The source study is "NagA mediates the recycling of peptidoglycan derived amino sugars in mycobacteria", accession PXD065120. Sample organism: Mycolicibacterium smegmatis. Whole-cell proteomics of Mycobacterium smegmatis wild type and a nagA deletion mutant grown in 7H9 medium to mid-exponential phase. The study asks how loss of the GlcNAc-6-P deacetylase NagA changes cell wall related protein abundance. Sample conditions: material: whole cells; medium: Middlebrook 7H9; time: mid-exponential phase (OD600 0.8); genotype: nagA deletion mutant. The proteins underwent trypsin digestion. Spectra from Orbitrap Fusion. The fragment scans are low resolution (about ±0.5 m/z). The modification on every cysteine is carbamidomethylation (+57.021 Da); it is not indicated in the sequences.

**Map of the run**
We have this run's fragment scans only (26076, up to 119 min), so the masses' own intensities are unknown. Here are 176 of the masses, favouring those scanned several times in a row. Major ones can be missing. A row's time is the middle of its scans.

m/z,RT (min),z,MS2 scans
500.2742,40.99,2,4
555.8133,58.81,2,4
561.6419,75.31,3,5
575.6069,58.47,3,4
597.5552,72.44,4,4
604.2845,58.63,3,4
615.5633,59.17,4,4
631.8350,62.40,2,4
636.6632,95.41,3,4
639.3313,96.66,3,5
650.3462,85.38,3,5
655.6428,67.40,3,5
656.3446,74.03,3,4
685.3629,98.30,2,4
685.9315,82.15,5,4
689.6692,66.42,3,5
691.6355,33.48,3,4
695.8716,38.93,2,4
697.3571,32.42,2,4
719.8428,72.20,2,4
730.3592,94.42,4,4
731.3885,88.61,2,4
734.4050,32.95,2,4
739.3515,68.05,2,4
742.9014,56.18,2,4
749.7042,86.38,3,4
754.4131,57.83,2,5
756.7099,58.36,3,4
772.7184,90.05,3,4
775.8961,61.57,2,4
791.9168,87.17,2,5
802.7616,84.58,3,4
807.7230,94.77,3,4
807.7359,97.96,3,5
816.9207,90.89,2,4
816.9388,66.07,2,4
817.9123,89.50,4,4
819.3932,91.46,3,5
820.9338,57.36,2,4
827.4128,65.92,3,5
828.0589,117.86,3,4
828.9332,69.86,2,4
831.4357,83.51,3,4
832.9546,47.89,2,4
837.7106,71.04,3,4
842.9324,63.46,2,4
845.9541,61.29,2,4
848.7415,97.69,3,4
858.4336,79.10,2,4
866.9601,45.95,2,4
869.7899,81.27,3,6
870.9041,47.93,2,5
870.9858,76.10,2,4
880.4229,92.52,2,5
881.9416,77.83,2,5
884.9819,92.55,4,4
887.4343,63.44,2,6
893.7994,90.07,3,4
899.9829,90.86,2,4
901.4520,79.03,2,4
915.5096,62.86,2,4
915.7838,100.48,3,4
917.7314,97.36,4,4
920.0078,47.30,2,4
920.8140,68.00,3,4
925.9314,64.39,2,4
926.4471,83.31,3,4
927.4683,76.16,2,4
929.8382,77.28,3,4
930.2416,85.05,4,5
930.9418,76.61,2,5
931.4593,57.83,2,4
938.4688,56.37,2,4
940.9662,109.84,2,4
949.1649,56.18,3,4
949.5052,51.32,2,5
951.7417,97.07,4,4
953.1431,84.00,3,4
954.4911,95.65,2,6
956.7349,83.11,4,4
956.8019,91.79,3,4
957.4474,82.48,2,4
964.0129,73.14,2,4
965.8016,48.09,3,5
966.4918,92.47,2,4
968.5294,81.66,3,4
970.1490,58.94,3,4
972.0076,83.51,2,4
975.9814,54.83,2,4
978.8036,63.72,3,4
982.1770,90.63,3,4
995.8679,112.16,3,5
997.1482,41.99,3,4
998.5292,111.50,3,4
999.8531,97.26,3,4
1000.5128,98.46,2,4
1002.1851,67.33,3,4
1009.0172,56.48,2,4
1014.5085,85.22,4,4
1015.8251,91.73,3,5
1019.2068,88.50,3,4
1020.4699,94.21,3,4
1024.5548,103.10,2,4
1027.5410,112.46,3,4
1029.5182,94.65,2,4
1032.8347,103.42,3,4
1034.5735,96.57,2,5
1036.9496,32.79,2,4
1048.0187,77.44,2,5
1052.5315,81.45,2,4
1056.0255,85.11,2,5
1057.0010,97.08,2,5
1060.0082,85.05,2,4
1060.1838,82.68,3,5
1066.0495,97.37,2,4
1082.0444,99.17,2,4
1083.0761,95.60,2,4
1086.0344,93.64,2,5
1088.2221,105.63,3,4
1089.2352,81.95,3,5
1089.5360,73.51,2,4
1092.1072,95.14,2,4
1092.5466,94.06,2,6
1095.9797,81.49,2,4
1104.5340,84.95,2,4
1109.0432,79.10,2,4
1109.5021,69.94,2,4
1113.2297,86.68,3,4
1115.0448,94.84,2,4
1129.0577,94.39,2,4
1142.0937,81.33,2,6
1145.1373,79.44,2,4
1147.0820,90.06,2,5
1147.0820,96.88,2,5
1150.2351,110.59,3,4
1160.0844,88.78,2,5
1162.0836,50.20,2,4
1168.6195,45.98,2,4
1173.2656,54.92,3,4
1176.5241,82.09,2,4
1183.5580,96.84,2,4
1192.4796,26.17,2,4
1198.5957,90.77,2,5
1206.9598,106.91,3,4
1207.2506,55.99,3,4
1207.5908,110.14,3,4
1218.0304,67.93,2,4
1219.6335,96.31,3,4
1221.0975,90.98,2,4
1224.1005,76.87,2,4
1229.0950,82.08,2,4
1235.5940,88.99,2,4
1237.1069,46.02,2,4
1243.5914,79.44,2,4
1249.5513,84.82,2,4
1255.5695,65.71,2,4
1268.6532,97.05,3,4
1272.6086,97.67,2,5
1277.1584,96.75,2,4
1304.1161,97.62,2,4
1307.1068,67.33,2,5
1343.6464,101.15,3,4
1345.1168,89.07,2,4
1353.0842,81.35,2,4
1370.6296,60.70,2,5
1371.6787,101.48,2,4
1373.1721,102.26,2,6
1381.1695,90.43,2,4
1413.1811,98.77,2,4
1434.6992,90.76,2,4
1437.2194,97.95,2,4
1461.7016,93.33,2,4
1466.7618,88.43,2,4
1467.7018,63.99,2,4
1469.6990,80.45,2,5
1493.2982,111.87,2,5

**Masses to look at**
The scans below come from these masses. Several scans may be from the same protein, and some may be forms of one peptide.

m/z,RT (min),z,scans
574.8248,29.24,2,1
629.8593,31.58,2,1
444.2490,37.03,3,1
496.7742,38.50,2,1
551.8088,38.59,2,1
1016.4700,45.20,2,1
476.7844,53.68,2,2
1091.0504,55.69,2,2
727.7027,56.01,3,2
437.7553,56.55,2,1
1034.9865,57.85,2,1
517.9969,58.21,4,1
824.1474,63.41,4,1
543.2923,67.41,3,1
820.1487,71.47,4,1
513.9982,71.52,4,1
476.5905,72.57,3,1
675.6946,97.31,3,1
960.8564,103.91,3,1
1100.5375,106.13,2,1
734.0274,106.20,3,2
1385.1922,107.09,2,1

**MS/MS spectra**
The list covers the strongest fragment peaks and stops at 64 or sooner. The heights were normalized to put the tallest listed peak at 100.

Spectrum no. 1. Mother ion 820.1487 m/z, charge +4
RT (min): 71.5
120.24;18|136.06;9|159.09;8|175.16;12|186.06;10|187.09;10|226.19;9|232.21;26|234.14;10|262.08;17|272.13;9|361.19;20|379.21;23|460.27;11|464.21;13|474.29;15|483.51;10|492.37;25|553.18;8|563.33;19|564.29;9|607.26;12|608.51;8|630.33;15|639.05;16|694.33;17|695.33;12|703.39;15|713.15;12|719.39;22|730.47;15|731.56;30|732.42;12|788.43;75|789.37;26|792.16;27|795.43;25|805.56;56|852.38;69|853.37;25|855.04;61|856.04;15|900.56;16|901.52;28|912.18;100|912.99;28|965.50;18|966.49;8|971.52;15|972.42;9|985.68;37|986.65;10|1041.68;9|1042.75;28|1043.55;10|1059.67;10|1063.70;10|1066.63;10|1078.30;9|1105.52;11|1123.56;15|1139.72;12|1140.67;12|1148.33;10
Peptide call: LGAHLASGTTVMHEGFVNFNAGTLGTSM[Oxidation]VEGR
Estimated probability: 0.99
Also possible: nothing close
From: 2,3,4,5-tetrahydropyridine-2,6-dicarboxylate N-succinyltransferase (dapD, A0R2G5)
Assignments:
120.24  immonium F
175.16  y1
232.21  y2
361.19  y3
379.21  b4
460.27  y4
474.29  b5-H2O
492.37  b5
563.33  b6
564.29  b6+i
607.26  y5
639.05  b13²⁺
694.33  y6
703.39  b14²⁺
795.43  y7
805.56  b16²⁺
852.38  y8
853.37  y8+i
855.04  b17²⁺
912.18  b18²⁺
965.50  y9
966.49  y9+i
985.68  b19²⁺
1042.75  b20²⁺
1066.63  y10
1078.30  b21²⁺
1105.52  y11-H2O
1123.56  y11
1139.72  b12

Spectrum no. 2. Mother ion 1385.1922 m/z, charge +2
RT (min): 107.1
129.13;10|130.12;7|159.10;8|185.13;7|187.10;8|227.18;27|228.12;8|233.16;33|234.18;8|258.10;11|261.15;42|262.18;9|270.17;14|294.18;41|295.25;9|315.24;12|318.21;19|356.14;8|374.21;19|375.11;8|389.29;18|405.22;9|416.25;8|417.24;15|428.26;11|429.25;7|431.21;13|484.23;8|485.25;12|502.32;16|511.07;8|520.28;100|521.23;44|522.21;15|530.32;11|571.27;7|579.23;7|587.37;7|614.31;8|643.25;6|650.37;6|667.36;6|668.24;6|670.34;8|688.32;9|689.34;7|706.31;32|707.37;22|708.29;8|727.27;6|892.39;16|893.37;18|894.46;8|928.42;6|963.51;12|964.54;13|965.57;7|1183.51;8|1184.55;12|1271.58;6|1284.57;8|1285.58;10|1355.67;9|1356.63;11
Peptide call: IFLGVGTGEALNEIATGYAGEWPEFK
Estimated probability: 0.99
Also possible: nothing close
From: F420-dependent glucose-6-phosphate dehydrogenase (fgd, A0QQJ4)
Assignments:
129.13  y1-H2O
159.10  immonium W
233.16  a2
261.15  b2
294.18  y2
356.14  b3-H2O
374.21  b3
405.22  y3-H2O
431.21  b4
502.32  a5
520.28  y4
521.23  y4+i
530.32  b5
587.37  b6
670.34  b7-H2O
688.32  b7 or y5-H2O
706.31  y5
727.27  b8-H2O
892.39  y7
928.42  b10-NH3
963.51  y8
1183.51  y10
1284.57  y11
1355.67  y12

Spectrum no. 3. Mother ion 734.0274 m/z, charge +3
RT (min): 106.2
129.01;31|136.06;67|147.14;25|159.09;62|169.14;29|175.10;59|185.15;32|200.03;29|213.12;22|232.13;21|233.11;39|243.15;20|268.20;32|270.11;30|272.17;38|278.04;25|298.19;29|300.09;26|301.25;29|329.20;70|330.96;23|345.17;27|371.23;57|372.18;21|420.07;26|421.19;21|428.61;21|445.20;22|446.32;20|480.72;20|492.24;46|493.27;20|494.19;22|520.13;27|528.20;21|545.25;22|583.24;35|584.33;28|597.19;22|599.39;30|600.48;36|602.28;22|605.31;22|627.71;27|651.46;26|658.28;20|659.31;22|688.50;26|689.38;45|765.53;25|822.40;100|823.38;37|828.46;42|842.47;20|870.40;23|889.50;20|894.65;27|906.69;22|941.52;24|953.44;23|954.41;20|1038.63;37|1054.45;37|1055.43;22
Peptide call: YNPAVIAQAFATMGCLYPGR
Estimated probability: 0.99
Also possible: nothing close
From: F420-dependent glucose-6-phosphate dehydrogenase (fgd, A0QQJ4)
Assignments:
136.06  immonium Y
175.10  y1
232.13  y2
278.04  b2
329.20  y3
492.24  y4
493.27  y4+i
528.20  b5-NH3 or y9²⁺
545.25  b5
605.31  y5
658.28  b6
822.40  y7
823.38  y7+i
828.46  y15²⁺
953.44  y8
1054.45  y9
1055.43  y9+i

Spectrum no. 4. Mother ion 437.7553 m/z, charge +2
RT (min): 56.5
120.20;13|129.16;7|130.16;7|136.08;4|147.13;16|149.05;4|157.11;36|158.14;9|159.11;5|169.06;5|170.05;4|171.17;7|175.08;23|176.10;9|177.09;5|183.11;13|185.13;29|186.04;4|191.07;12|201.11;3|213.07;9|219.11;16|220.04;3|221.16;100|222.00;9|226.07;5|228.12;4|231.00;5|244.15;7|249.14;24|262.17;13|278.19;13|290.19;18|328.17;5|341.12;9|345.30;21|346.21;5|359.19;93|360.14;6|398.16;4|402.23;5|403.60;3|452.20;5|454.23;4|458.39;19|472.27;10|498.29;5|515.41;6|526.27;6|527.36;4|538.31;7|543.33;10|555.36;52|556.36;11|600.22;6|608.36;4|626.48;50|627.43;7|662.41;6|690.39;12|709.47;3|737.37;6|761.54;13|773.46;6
Peptide call: IAFALPDK
Estimated probability: 0.99
Also possible: nothing close
From: Triosephosphate isomerase (tpiA, A0QWW4)
Assignments:
120.20  immonium F
129.16  y1-H2O
147.13  y1
157.11  a2
185.13  b2
244.15  y2-H2O
262.17  y2
341.12  y3-H2O
359.19  y3
360.14  y3+i
454.23  y4-H2O
472.27  y4
498.29  b5-H2O
526.27  y5-NH3
543.33  y5
690.39  y6
761.54  y7

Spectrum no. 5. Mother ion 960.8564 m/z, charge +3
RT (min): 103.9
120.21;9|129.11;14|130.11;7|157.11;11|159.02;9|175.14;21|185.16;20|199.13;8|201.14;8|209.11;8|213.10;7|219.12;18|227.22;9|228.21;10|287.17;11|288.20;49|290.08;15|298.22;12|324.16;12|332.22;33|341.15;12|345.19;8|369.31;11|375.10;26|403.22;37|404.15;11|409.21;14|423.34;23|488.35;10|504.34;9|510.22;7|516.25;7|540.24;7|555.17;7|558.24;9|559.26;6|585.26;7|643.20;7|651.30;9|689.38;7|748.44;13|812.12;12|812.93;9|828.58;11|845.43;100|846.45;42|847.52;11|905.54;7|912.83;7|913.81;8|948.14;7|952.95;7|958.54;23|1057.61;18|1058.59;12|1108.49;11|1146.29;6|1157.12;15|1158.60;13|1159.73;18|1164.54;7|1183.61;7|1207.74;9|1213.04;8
Peptide call: IAFALPDKYFDKVDVTVIPPFTDLR
Estimated probability: 0.99
Also possible: nothing close
From: Triosephosphate isomerase (tpiA, A0QWW4)
Assignments:
120.21  immonium F
157.11  a2 or y1-H2O
175.14  y1
185.16  b2
288.20  y2
332.22  b3
403.22  y3 or b4
423.34  y7²⁺
488.35  a5
504.34  y4
510.22  b9²⁺
516.25  b5
651.30  y5
748.44  y6
845.43  y7
846.45  y7+i
912.83  b16²⁺
952.95  b17-H2O²⁺
958.54  y8
1057.61  y9
1058.59  y9+i
1158.60  y10
1183.61  y20²⁺

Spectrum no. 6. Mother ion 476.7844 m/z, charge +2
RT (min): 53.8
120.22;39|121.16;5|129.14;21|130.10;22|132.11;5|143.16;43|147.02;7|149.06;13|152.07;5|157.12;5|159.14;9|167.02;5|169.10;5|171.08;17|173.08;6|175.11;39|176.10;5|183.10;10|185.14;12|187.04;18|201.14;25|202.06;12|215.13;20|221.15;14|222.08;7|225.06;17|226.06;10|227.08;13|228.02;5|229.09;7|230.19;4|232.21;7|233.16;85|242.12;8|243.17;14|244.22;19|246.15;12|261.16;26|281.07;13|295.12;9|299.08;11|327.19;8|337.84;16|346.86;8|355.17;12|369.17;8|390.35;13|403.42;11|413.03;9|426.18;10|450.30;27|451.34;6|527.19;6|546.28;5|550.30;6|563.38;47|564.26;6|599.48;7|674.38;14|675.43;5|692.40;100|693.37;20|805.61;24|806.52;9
Peptide call: FLELFKR
Estimated probability: 0.80
Also possible: something unlisted 0.20
From: F420-dependent glucose-6-phosphate dehydrogenase (fgd, A0QQJ4), if the peptide is right
Assignments:
157.12  y1-H2O
175.11  y1
233.16  a2
243.17  b2-H2O
261.16  b2
346.86  y5²⁺
390.35  b3
403.42  y6²⁺
450.30  y3
451.34  y3+i
546.28  y4-NH3
563.38  y4
564.26  y4+i
674.38  y5-H2O
692.40  y5
693.37  y5+i
805.61  y6
806.52  y6+i

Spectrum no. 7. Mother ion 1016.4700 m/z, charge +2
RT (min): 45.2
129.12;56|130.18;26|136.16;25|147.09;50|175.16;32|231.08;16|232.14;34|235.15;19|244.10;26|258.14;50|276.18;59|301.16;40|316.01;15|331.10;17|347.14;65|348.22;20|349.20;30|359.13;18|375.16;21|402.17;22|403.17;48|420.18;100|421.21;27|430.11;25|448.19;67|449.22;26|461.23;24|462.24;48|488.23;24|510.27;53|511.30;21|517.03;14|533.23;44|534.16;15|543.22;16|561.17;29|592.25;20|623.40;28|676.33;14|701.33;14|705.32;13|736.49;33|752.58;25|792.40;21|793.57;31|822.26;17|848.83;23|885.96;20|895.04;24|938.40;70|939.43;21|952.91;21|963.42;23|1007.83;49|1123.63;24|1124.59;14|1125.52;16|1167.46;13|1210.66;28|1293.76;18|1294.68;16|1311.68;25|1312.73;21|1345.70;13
Peptide call: AGDGFICTSGKGEELYAEK
Estimated probability: 0.99
Also possible: nothing close
From: F420-dependent glucose-6-phosphate dehydrogenase (fgd, A0QQJ4)
Assignments:
129.12  b2
136.16  immonium Y
147.09  y1
244.10  b3
258.14  y2-H2O
276.18  y2
301.16  b4
347.14  y3
420.18  a5
430.11  b5-H2O
448.19  b5
449.22  b5+i
510.27  y4
511.30  y4+i
543.22  b6-H2O
561.17  b6
623.40  y5
705.32  b14²⁺
736.49  y13²⁺
822.26  b8
895.04  y16²⁺
938.40  y8
939.43  y8+i
1007.83  precursor-H2O²⁺
1123.63  y10
1124.59  y10+i
1210.66  y11
1311.68  y12
1312.73  y12+i

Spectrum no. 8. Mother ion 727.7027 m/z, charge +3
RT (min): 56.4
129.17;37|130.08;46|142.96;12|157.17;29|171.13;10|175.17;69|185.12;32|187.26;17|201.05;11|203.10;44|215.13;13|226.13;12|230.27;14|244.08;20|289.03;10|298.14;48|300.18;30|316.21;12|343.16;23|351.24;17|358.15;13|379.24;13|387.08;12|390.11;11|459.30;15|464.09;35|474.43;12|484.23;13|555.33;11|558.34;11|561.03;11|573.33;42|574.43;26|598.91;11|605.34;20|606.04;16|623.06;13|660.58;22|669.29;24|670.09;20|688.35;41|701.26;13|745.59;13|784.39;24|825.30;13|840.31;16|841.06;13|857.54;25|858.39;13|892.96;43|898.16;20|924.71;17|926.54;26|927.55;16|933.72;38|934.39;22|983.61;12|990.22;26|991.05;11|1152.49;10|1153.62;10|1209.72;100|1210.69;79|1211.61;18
Peptide call: TTIADLNDKPADTHDVWLR
Estimated probability: 0.99
Also possible: nothing close
From: 2,3,4,5-tetrahydropyridine-2,6-dicarboxylate N-succinyltransferase (dapD, A0R2G5)
Assignments:
157.17  y1-H2O
175.17  y1
185.12  b2-H2O
203.10  b2
298.14  b3-H2O
316.21  b3
464.09  y7²⁺
474.43  y3
484.23  b5-H2O
555.33  y4-H2O
573.33  y4
605.34  y10²⁺
660.58  y17³⁺ or y11-H2O²⁺
669.29  y11²⁺
688.35  y5
840.31  y14²⁺
898.16  y15²⁺
926.54  y7
927.55  y7+i
933.72  y16²⁺
990.22  y17²⁺
1209.72  y10
1210.69  y10+i

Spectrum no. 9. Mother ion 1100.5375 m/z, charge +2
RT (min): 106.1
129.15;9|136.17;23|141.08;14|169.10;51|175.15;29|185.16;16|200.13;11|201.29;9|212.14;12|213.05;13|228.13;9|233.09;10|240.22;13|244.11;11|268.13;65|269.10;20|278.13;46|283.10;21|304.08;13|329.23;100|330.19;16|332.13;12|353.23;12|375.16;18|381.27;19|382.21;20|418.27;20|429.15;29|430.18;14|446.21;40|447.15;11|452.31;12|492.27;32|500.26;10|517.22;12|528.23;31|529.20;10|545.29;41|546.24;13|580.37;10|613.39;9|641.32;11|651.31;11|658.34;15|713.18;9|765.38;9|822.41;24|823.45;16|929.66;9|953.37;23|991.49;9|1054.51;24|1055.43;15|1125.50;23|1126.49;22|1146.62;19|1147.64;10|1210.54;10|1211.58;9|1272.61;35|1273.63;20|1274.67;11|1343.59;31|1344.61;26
Same neutral mass as scan 3, in a different charge state and at about the same time. Shared peaks include that scan's b5, b6, y1, y3, y4, y7, y8 and y9.
Peptide call: YNPAVIAQAFATMGCLYPGR
Estimated probability: 0.99
Also possible: nothing close
From: F420-dependent glucose-6-phosphate dehydrogenase (fgd, A0QQJ4)
Assignments:
175.15  y1
278.13  b2
329.23  y3
375.16  b3
418.27  a4
429.15  b4-NH3
446.21  b4
447.15  b4+i
492.27  y4
517.22  a5
528.23  b5-NH3
529.20  b5-NH3+i
545.29  b5
546.24  b5+i
641.32  b6-NH3
658.34  b6
765.38  y6
822.41  y7
823.45  y7+i
953.37  y8
1054.51  y9
1055.43  y9+i
1125.50  y10
1146.62  b11
1147.64  b11+i
1272.61  y11
1273.63  y11+i
1343.59  y12
1344.61  y12+i

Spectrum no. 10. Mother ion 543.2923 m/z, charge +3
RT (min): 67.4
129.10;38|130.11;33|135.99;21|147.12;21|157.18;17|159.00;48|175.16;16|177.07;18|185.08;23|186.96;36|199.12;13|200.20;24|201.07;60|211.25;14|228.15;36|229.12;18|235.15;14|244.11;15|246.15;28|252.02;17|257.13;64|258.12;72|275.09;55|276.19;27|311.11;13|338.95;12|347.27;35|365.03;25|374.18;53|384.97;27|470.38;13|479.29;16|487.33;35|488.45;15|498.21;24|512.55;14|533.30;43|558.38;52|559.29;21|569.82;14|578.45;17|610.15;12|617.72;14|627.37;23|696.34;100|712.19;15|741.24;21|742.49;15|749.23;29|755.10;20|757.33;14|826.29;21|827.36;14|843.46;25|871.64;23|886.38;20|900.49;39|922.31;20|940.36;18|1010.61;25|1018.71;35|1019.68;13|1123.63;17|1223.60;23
Peptide call: MNLNHFEAIALVQK
Estimated probability: 0.99
Also possible: nothing close
From: Triosephosphate isomerase (tpiA, A0QWW4)
Assignments:
129.10  y1-H2O
147.12  y1
246.15  b2
257.13  y2-H2O
275.09  y2
374.18  y3
470.38  b8-H2O²⁺ or y4-NH3
479.29  b8²⁺
487.33  y4
488.45  y4+i
558.38  y5
559.29  y5+i
578.45  y10²⁺
610.15  b5
741.24  b13²⁺
749.23  y13²⁺
757.33  b6
871.64  y8
886.38  b7
1018.71  y9
1019.68  y9+i

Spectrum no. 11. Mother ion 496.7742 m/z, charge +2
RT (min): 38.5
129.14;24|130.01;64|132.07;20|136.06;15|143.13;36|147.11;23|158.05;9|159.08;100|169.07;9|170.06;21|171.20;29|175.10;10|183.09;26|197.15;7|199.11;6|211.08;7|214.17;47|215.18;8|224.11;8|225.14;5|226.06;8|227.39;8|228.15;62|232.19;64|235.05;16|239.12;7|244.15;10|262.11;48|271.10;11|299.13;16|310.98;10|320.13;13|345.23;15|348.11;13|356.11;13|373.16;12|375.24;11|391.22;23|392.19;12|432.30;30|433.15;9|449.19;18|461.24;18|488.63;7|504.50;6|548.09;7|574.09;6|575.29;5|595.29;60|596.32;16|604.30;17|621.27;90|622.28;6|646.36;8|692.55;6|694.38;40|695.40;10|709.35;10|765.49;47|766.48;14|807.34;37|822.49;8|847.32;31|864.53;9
Peptide call: GAVAVYGIDK
Estimated probability: 0.99
Also possible: nothing close
From: 2,3,4,5-tetrahydropyridine-2,6-dicarboxylate N-succinyltransferase (dapD, A0R2G5)
Assignments:
129.14  b2 or y1-H2O
136.06  immonium Y
147.11  y1
211.08  b3-NH3
228.15  b3
244.15  y2-H2O
262.11  y2
271.10  a4
299.13  b4
375.24  y3
432.30  y4
433.15  y4+i
595.29  y5
596.32  y5+i
694.38  y6
695.40  y6+i
765.49  y7
766.48  y7+i
864.53  y8

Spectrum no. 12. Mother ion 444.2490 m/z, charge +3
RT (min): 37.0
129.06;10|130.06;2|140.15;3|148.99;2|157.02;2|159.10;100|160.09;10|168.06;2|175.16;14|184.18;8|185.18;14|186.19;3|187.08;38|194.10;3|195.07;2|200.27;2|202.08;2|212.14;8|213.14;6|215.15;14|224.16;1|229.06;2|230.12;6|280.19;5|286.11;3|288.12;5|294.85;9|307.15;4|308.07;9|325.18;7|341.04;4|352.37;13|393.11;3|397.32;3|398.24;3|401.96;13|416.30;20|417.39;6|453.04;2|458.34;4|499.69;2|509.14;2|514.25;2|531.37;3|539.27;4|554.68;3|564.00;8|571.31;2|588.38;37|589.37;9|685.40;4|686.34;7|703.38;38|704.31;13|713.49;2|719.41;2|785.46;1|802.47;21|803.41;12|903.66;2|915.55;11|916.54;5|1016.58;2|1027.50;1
Peptide call: SVQTLVDGDKLR
Estimated probability: 0.99
Also possible: nothing close
From: Triosephosphate isomerase (tpiA, A0QWW4)
Assignments:
159.10  a2
175.16  y1
187.08  b2
288.12  y2
294.85  y5²⁺
352.37  y6²⁺
401.96  y7²⁺
416.30  y3
417.39  y3+i
531.37  y4
588.38  y5
589.37  y5+i
685.40  y6-H2O
686.34  y6-NH3
703.38  y6
704.31  y6+i
802.47  y7
803.41  y7+i
915.55  y8 or b9
1016.58  y9

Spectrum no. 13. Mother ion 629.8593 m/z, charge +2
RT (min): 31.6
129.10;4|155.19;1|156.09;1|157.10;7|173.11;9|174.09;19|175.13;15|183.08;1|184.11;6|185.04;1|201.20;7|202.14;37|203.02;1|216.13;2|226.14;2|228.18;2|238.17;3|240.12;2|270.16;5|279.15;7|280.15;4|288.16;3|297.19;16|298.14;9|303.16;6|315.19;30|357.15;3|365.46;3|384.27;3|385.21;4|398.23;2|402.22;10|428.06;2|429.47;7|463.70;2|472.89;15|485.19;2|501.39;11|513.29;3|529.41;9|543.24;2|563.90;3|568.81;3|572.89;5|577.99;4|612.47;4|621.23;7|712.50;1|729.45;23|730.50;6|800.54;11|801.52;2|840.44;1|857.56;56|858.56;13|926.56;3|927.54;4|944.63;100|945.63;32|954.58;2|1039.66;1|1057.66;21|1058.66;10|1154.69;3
Peptide call: NSLSGAVEVVKR
Estimated probability: 0.99
Also possible: nothing close
From: 2,3,4,5-tetrahydropyridine-2,6-dicarboxylate N-succinyltransferase (dapD, A0R2G5)
Assignments:
157.10  y1-H2O
174.09  a2
175.13  y1
184.11  b2-H2O
202.14  b2
297.19  b3-H2O
303.16  y2
315.19  b3
365.46  y6²⁺
385.21  b4-NH3
402.22  b4 or y3
429.47  y8²⁺
472.89  y9²⁺
501.39  y4
513.29  b6-NH3
529.41  y10²⁺
563.90  y11-H2O²⁺
572.89  y11²⁺
712.50  y6-NH3
729.45  y6
800.54  y7
801.52  y7+i
857.56  y8
858.56  y8+i
926.56  y9-H2O
927.54  y9-NH3
944.63  y9
945.63  y9+i
1039.66  y10-H2O
1057.66  y10
1058.66  y10+i

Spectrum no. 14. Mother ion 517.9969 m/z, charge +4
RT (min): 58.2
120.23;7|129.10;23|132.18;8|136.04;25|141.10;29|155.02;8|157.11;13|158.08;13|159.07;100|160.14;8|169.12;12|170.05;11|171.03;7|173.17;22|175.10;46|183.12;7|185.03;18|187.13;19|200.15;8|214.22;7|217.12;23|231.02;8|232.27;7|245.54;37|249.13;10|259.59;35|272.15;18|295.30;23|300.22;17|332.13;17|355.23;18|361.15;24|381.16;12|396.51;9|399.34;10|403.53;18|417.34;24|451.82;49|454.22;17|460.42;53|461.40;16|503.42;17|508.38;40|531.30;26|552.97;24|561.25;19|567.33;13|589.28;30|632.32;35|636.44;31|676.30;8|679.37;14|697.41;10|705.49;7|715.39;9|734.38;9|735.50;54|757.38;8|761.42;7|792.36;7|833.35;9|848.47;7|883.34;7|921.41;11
Peptide call: HEGGHAPFSLAWM[Oxidation]TAVGER
Estimated probability: 0.99
Also possible: nothing close
From: F420-dependent glucose-6-phosphate dehydrogenase (fgd, A0QQJ4)
Assignments:
120.23  immonium F
157.11  y1-H2O
159.07  immonium W
175.10  y1
249.13  b2-H2O
259.59  b5²⁺
295.30  b6²⁺
361.15  y3
381.16  b4
417.34  b8²⁺
451.82  b9-H2O²⁺
460.42  y4 or b9²⁺
508.38  b10-H2O²⁺
531.30  y5
552.97  b11²⁺
561.25  a6
589.28  b6
632.32  y6
833.35  b8
883.34  b17²⁺

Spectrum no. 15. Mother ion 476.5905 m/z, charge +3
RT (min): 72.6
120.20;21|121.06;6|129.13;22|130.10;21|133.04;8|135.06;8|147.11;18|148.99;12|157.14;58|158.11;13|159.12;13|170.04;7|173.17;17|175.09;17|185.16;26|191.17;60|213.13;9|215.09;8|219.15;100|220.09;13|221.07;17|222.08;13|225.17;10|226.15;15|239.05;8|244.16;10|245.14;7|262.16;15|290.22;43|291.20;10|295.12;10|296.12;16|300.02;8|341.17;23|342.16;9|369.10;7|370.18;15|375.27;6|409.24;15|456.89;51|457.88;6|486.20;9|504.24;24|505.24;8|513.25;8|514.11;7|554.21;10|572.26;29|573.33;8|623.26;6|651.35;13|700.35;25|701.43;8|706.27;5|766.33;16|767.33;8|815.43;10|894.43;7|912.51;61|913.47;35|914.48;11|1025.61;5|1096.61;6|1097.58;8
Compared with scan 4, the neutral mass is about 553.25 Da heavier. Recurring here: that scan's b2, y1 and y2. Moved by the same mass: that scan's y3 to 912.51 (y7 here), y4 to 1025.61 (y8 here), y5 to 1096.61 (y9 here).
Peptide call: IAFALPDKYFDK
Estimated probability: 0.99
Also possible: nothing close
From: Triosephosphate isomerase (tpiA, A0QWW4)
Assignments:
120.20  immonium F
129.13  y1-H2O
147.11  y1
157.14  a2
185.16  b2
244.16  y2-H2O
262.16  y2
375.27  a4
409.24  y3
456.89  y7²⁺
504.24  y8-H2O²⁺
513.25  y8²⁺
572.26  y4
573.33  y4+i
700.35  y5
701.43  y5+i
815.43  y6
894.43  y7-H2O
912.51  y7
913.47  y7+i
1025.61  y8
1096.61  y9

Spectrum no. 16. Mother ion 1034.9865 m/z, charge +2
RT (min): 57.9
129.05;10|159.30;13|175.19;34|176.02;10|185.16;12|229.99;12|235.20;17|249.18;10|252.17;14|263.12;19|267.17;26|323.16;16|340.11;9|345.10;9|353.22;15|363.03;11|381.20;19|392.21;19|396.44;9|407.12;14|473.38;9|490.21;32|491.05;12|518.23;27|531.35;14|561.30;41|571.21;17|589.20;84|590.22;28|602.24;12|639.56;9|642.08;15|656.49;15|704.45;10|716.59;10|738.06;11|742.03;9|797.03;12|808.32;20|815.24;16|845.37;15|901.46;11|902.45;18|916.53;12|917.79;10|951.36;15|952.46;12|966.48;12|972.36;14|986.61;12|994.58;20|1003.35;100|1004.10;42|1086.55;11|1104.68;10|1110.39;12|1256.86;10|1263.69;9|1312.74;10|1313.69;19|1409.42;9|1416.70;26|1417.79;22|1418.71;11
The same neutral mass as scan 14, at another charge and at about the same time. Shared peaks include that scan's b4, b6, y1 and y5.
Peptide call: HEGGHAPFSLAWM[Oxidation]TAVGER
Estimated probability: 0.90
Also possible: nothing close
From: F420-dependent glucose-6-phosphate dehydrogenase (fgd, A0QQJ4)
Assignments:
175.19  y1
249.18  b2-H2O
267.17  b2
353.22  a4
381.20  b4
490.21  a5
518.23  b5
531.35  y5
561.30  a6
571.21  b6-H2O
589.20  b6
590.22  b6+i
902.45  b9-H2O
966.48  y18²⁺
1086.55  b11-H2O
1104.68  b11

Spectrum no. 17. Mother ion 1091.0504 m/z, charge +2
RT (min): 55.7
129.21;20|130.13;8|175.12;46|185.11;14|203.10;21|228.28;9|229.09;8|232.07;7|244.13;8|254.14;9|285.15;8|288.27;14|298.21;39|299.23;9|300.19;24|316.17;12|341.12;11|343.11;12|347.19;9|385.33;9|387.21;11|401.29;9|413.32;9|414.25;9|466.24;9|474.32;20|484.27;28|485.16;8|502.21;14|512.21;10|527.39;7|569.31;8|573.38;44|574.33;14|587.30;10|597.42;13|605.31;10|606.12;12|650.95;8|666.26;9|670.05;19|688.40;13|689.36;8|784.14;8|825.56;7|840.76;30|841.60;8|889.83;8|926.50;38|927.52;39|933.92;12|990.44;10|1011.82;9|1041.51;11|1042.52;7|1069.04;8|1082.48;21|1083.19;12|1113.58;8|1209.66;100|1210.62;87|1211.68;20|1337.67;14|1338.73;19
The same neutral mass as scan 8, at another charge. The peaks in common include scan 8's b3, y3, y4, y5, y7, y10, y10²⁺ and y14²⁺.
Peptide call: TTIADLNDKPADTHDVWLR
Estimated probability: 0.99
Also possible: nothing close
From: 2,3,4,5-tetrahydropyridine-2,6-dicarboxylate N-succinyltransferase (dapD, A0R2G5)
Assignments:
175.12  y1 or a2
185.11  b2-H2O
203.10  b2
288.27  y2
298.21  b3-H2O
316.17  b3
387.21  b4
474.32  y3
484.27  b5-H2O
485.16  b5-H2O+i
502.21  b5
573.38  y4
574.33  y4+i
587.30  a6
597.42  b6-H2O
605.31  y10²⁺
688.40  y5
784.14  y13²⁺
825.56  y6
840.76  y14²⁺
926.50  y7
1041.51  y8
1042.52  y8+i
1209.66  y10
1210.62  y10+i
1337.67  y11
1338.73  b13-H2O

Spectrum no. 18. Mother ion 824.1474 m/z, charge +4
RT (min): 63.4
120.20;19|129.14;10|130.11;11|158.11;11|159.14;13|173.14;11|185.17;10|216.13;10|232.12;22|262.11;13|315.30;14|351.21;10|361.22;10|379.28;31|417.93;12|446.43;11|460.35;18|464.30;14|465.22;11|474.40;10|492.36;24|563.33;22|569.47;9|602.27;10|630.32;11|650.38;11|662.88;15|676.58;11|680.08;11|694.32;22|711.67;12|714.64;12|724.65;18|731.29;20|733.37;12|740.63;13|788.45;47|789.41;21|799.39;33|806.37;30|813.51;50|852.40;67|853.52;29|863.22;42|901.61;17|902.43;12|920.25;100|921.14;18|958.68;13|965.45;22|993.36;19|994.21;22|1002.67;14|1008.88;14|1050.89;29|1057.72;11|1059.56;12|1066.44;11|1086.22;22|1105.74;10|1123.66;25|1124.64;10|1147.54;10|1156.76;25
Compared with scan 1, the neutral mass is about 15.99 Da heavier. Recurring here: scan 1's y2, y3, y4, y6, y8, y9, y10 and y11. Shifted by that mass, divided by the ion's charge: scan 1's b16²⁺ to 813.51, b18²⁺ to 920.25, b21²⁺ to 1086.22.
Peptide call: LGAHLASGTTVM[Oxidation]HEGFVNFNAGTLGTSM[Oxidation]VEGR
Estimated probability: 0.99
Also possible: nothing close
From: 2,3,4,5-tetrahydropyridine-2,6-dicarboxylate N-succinyltransferase (dapD, A0R2G5)
Assignments:
120.20  immonium F
158.11  y1-NH3
232.12  y2
351.21  a4
361.22  y3
379.28  b4
460.35  y4
464.30  a5
492.36  b5
563.33  b6
650.38  b7
694.32  y6
813.51  b16²⁺
852.40  y8
853.52  y8+i
863.22  b17²⁺ or y24³⁺
920.25  b18²⁺
965.45  y9
1066.44  y10
1086.22  b21²⁺
1123.66  y11
1124.64  y11+i

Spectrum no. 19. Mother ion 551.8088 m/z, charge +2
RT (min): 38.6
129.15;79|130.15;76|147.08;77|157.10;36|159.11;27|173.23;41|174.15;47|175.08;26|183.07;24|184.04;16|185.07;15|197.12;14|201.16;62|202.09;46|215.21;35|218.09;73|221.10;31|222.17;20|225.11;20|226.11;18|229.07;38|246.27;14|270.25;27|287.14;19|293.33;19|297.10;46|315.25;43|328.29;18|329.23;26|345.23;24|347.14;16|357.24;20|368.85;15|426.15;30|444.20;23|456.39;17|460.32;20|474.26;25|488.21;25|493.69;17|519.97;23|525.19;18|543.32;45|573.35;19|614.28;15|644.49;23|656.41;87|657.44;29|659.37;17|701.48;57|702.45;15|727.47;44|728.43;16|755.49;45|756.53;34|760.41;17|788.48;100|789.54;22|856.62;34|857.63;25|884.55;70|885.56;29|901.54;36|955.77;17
Against scan 13, the neutral mass is about 156.10 Da lighter. Recurring here: scan 13's b3. Moved by the same mass: that scan's y2 to 147.08 (y1 here), y4 to 345.23 (y3 here), y6 to 573.35 (y5 here), y7 to 644.49 (y6 here), y8 to 701.48 (y7 here).
Peptide call: NSLSGAVEVVK
Estimated probability: 0.99
Also possible: nothing close
From: 2,3,4,5-tetrahydropyridine-2,6-dicarboxylate N-succinyltransferase (dapD, A0R2G5)
Assignments:
129.15  y1-H2O
147.08  y1
174.15  a2
246.27  y2
287.14  a3 or y5²⁺
297.10  b3-H2O
315.25  b3
345.23  y3
474.26  y4
573.35  y5
644.49  y6
701.48  y7
702.45  y7+i
788.48  y8
789.54  y8+i
901.54  y9

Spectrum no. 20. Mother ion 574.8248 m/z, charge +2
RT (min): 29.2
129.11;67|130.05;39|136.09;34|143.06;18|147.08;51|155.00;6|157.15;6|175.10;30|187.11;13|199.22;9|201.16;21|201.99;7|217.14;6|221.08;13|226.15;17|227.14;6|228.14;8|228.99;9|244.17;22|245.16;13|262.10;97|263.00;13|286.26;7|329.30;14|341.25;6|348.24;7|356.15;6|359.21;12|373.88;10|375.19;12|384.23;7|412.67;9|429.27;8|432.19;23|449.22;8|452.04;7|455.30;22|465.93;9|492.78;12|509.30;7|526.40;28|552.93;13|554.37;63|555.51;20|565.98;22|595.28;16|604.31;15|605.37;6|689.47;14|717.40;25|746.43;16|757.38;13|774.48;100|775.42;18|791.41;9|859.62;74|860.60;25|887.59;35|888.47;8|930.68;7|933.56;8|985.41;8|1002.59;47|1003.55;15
Relative to scan 11, the neutral mass is about 156.10 Da heavier. Shared peaks include that scan's y1, y2, y3, y4 and y5. Moved by the same mass: scan 11's b3 to 384.23 (b4 here), b4 to 455.30 (b5 here).
Peptide call: RGAVAVYGIDK
Estimated probability: 0.99
Also possible: nothing close
From: 2,3,4,5-tetrahydropyridine-2,6-dicarboxylate N-succinyltransferase (dapD, A0R2G5)
Assignments:
129.11  a1
136.09  immonium Y
147.08  y1
228.14  b5²⁺
244.17  y2-H2O
262.10  y2
356.15  a4
359.21  b7²⁺
375.19  y3
384.23  b4
432.19  y4
455.30  b5
526.40  a6
554.37  b6
555.51  b6+i
565.98  precursor-H2O²⁺
595.28  y5
717.40  b7
746.43  a8
757.38  b8-NH3
774.48  b8
775.42  b8+i
887.59  b9
888.47  b9+i
985.41  b10-NH3
1002.59  b10
1003.55  b10+i

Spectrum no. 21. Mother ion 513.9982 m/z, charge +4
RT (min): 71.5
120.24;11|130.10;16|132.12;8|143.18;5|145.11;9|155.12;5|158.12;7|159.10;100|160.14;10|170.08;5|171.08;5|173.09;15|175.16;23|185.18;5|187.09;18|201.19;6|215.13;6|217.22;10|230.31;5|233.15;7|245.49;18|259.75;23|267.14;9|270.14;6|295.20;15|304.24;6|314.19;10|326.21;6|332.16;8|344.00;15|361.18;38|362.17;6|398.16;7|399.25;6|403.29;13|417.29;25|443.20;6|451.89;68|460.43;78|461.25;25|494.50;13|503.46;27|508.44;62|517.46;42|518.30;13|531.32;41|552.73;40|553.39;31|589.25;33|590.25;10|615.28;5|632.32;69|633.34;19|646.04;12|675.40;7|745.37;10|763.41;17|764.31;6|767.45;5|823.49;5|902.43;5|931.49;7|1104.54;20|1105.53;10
Relative to scan 16, the neutral mass is about 15.99 Da lighter. The peaks in common include scan 16's b2, b6, b11, y1 and y5.
Peptide call: HEGGHAPFSLAWMTAVGER
Estimated probability: 0.99
Also possible: nothing close
From: F420-dependent glucose-6-phosphate dehydrogenase (fgd, A0QQJ4)
Assignments:
120.24  immonium F
158.12  y1-NH3
159.10  immonium W
175.16  y1
259.75  b5²⁺
267.14  b2
295.20  b6²⁺
304.24  y2
344.00  b7²⁺
361.18  y3
362.17  y3+i
417.29  b8²⁺
443.20  y4-NH3
451.89  b9-H2O²⁺
460.43  y4 or b9²⁺
508.44  b14³⁺ or b10-H2O²⁺
517.46  b10²⁺
531.32  y5
552.73  b11²⁺
589.25  b6
590.25  b6+i
615.28  y6-NH3
632.32  y6
633.34  y6+i
646.04  b12²⁺
675.40  y12-H2O²⁺
745.37  y7-H2O
763.41  y7
764.31  y7+i
902.43  b9-H2O
1104.54  b11
1105.53  b11+i

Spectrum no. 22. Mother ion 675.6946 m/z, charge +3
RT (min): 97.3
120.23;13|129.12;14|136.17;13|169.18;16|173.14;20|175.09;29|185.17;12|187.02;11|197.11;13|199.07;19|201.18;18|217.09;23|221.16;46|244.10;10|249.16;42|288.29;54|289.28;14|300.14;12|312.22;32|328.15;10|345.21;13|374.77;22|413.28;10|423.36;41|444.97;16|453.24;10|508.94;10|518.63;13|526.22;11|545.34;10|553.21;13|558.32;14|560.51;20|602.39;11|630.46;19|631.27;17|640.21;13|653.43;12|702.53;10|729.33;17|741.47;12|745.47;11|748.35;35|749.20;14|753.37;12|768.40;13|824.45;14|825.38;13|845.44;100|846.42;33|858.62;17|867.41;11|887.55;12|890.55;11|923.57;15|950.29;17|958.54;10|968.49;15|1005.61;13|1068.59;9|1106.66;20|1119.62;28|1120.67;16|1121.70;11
Compared with scan 5, the neutral mass is about 855.49 Da lighter. Recurring here: that scan's y1, y2, y6, y7, y7²⁺ and y8.
Peptide call: YFDKVDVTVIPPFTDLR
Estimated probability: 0.99
Also possible: nothing close
From: Triosephosphate isomerase (tpiA, A0QWW4)
Assignments:
120.23  immonium F
175.09  y1
288.29  y2
374.77  y6²⁺
423.36  y7²⁺
630.46  b11-H2O²⁺
653.43  b5
748.35  y6
749.20  y6+i
768.40  b6
845.44  y7
846.42  y7+i
867.41  b7
958.54  y8
968.49  b8

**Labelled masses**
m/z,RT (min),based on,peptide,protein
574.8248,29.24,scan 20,RGAVAVYGIDK,dapD
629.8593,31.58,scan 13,NSLSGAVEVVKR,dapD
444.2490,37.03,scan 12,SVQTLVDGDKLR,tpiA
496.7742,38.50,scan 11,GAVAVYGIDK,dapD
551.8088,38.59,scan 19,NSLSGAVEVVK,dapD
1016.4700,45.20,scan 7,AGDGFICTSGKGEELYAEK,fgd
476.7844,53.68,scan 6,FLELFKR (uncertain),"fgd, if the peptide is right"
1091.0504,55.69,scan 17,TTIADLNDKPADTHDVWLR,dapD
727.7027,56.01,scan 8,TTIADLNDKPADTHDVWLR,dapD
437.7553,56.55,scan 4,IAFALPDK,tpiA
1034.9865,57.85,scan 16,HEGGHAPFSLAWM[Oxidation]TAVGER,fgd
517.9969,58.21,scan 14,HEGGHAPFSLAWM[Oxidation]TAVGER,fgd
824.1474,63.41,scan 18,LGAHLASGTTVM[Oxidation]HEGFVNFNAGTLGTSM[Oxidation]VEGR,dapD
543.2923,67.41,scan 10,MNLNHFEAIALVQK,tpiA
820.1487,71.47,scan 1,LGAHLASGTTVMHEGFVNFNAGTLGTSM[Oxidation]VEGR,dapD
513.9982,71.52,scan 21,HEGGHAPFSLAWMTAVGER,fgd
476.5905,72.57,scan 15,IAFALPDKYFDK,tpiA
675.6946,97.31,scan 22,YFDKVDVTVIPPFTDLR,tpiA
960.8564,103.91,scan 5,IAFALPDKYFDKVDVTVIPPFTDLR,tpiA
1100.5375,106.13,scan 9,YNPAVIAQAFATMGCLYPGR,fgd
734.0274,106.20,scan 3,YNPAVIAQAFATMGCLYPGR,fgd
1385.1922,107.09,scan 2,IFLGVGTGEALNEIATGYAGEWPEFK,fgd

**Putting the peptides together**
- Scans 1, 8, 11, 13, 17, 18, 19 and 20: 6 peptides of 2,3,4,5-tetrahydropyridine-2,6-dicarboxylate N-succinyltransferase (dapD, A0R2G5). These scans cover residues 67-85, 134-144, 167-198 and 289-300 of its 314 residues.
- Scans 2, 3, 7, 9, 14, 16 and 21: 4 peptides of F420-dependent glucose-6-phosphate dehydrogenase (fgd, A0QQJ4). These scans cover residues 46-64, 81-126 and 188-206 of its 336 residues. Scan 6 may belong here too.
- Scans 4, 5, 10, 12, 15 and 22: 6 peptides of Triosephosphate isomerase (tpiA, A0QWW4). These scans cover residues 13-63 of its 261 residues.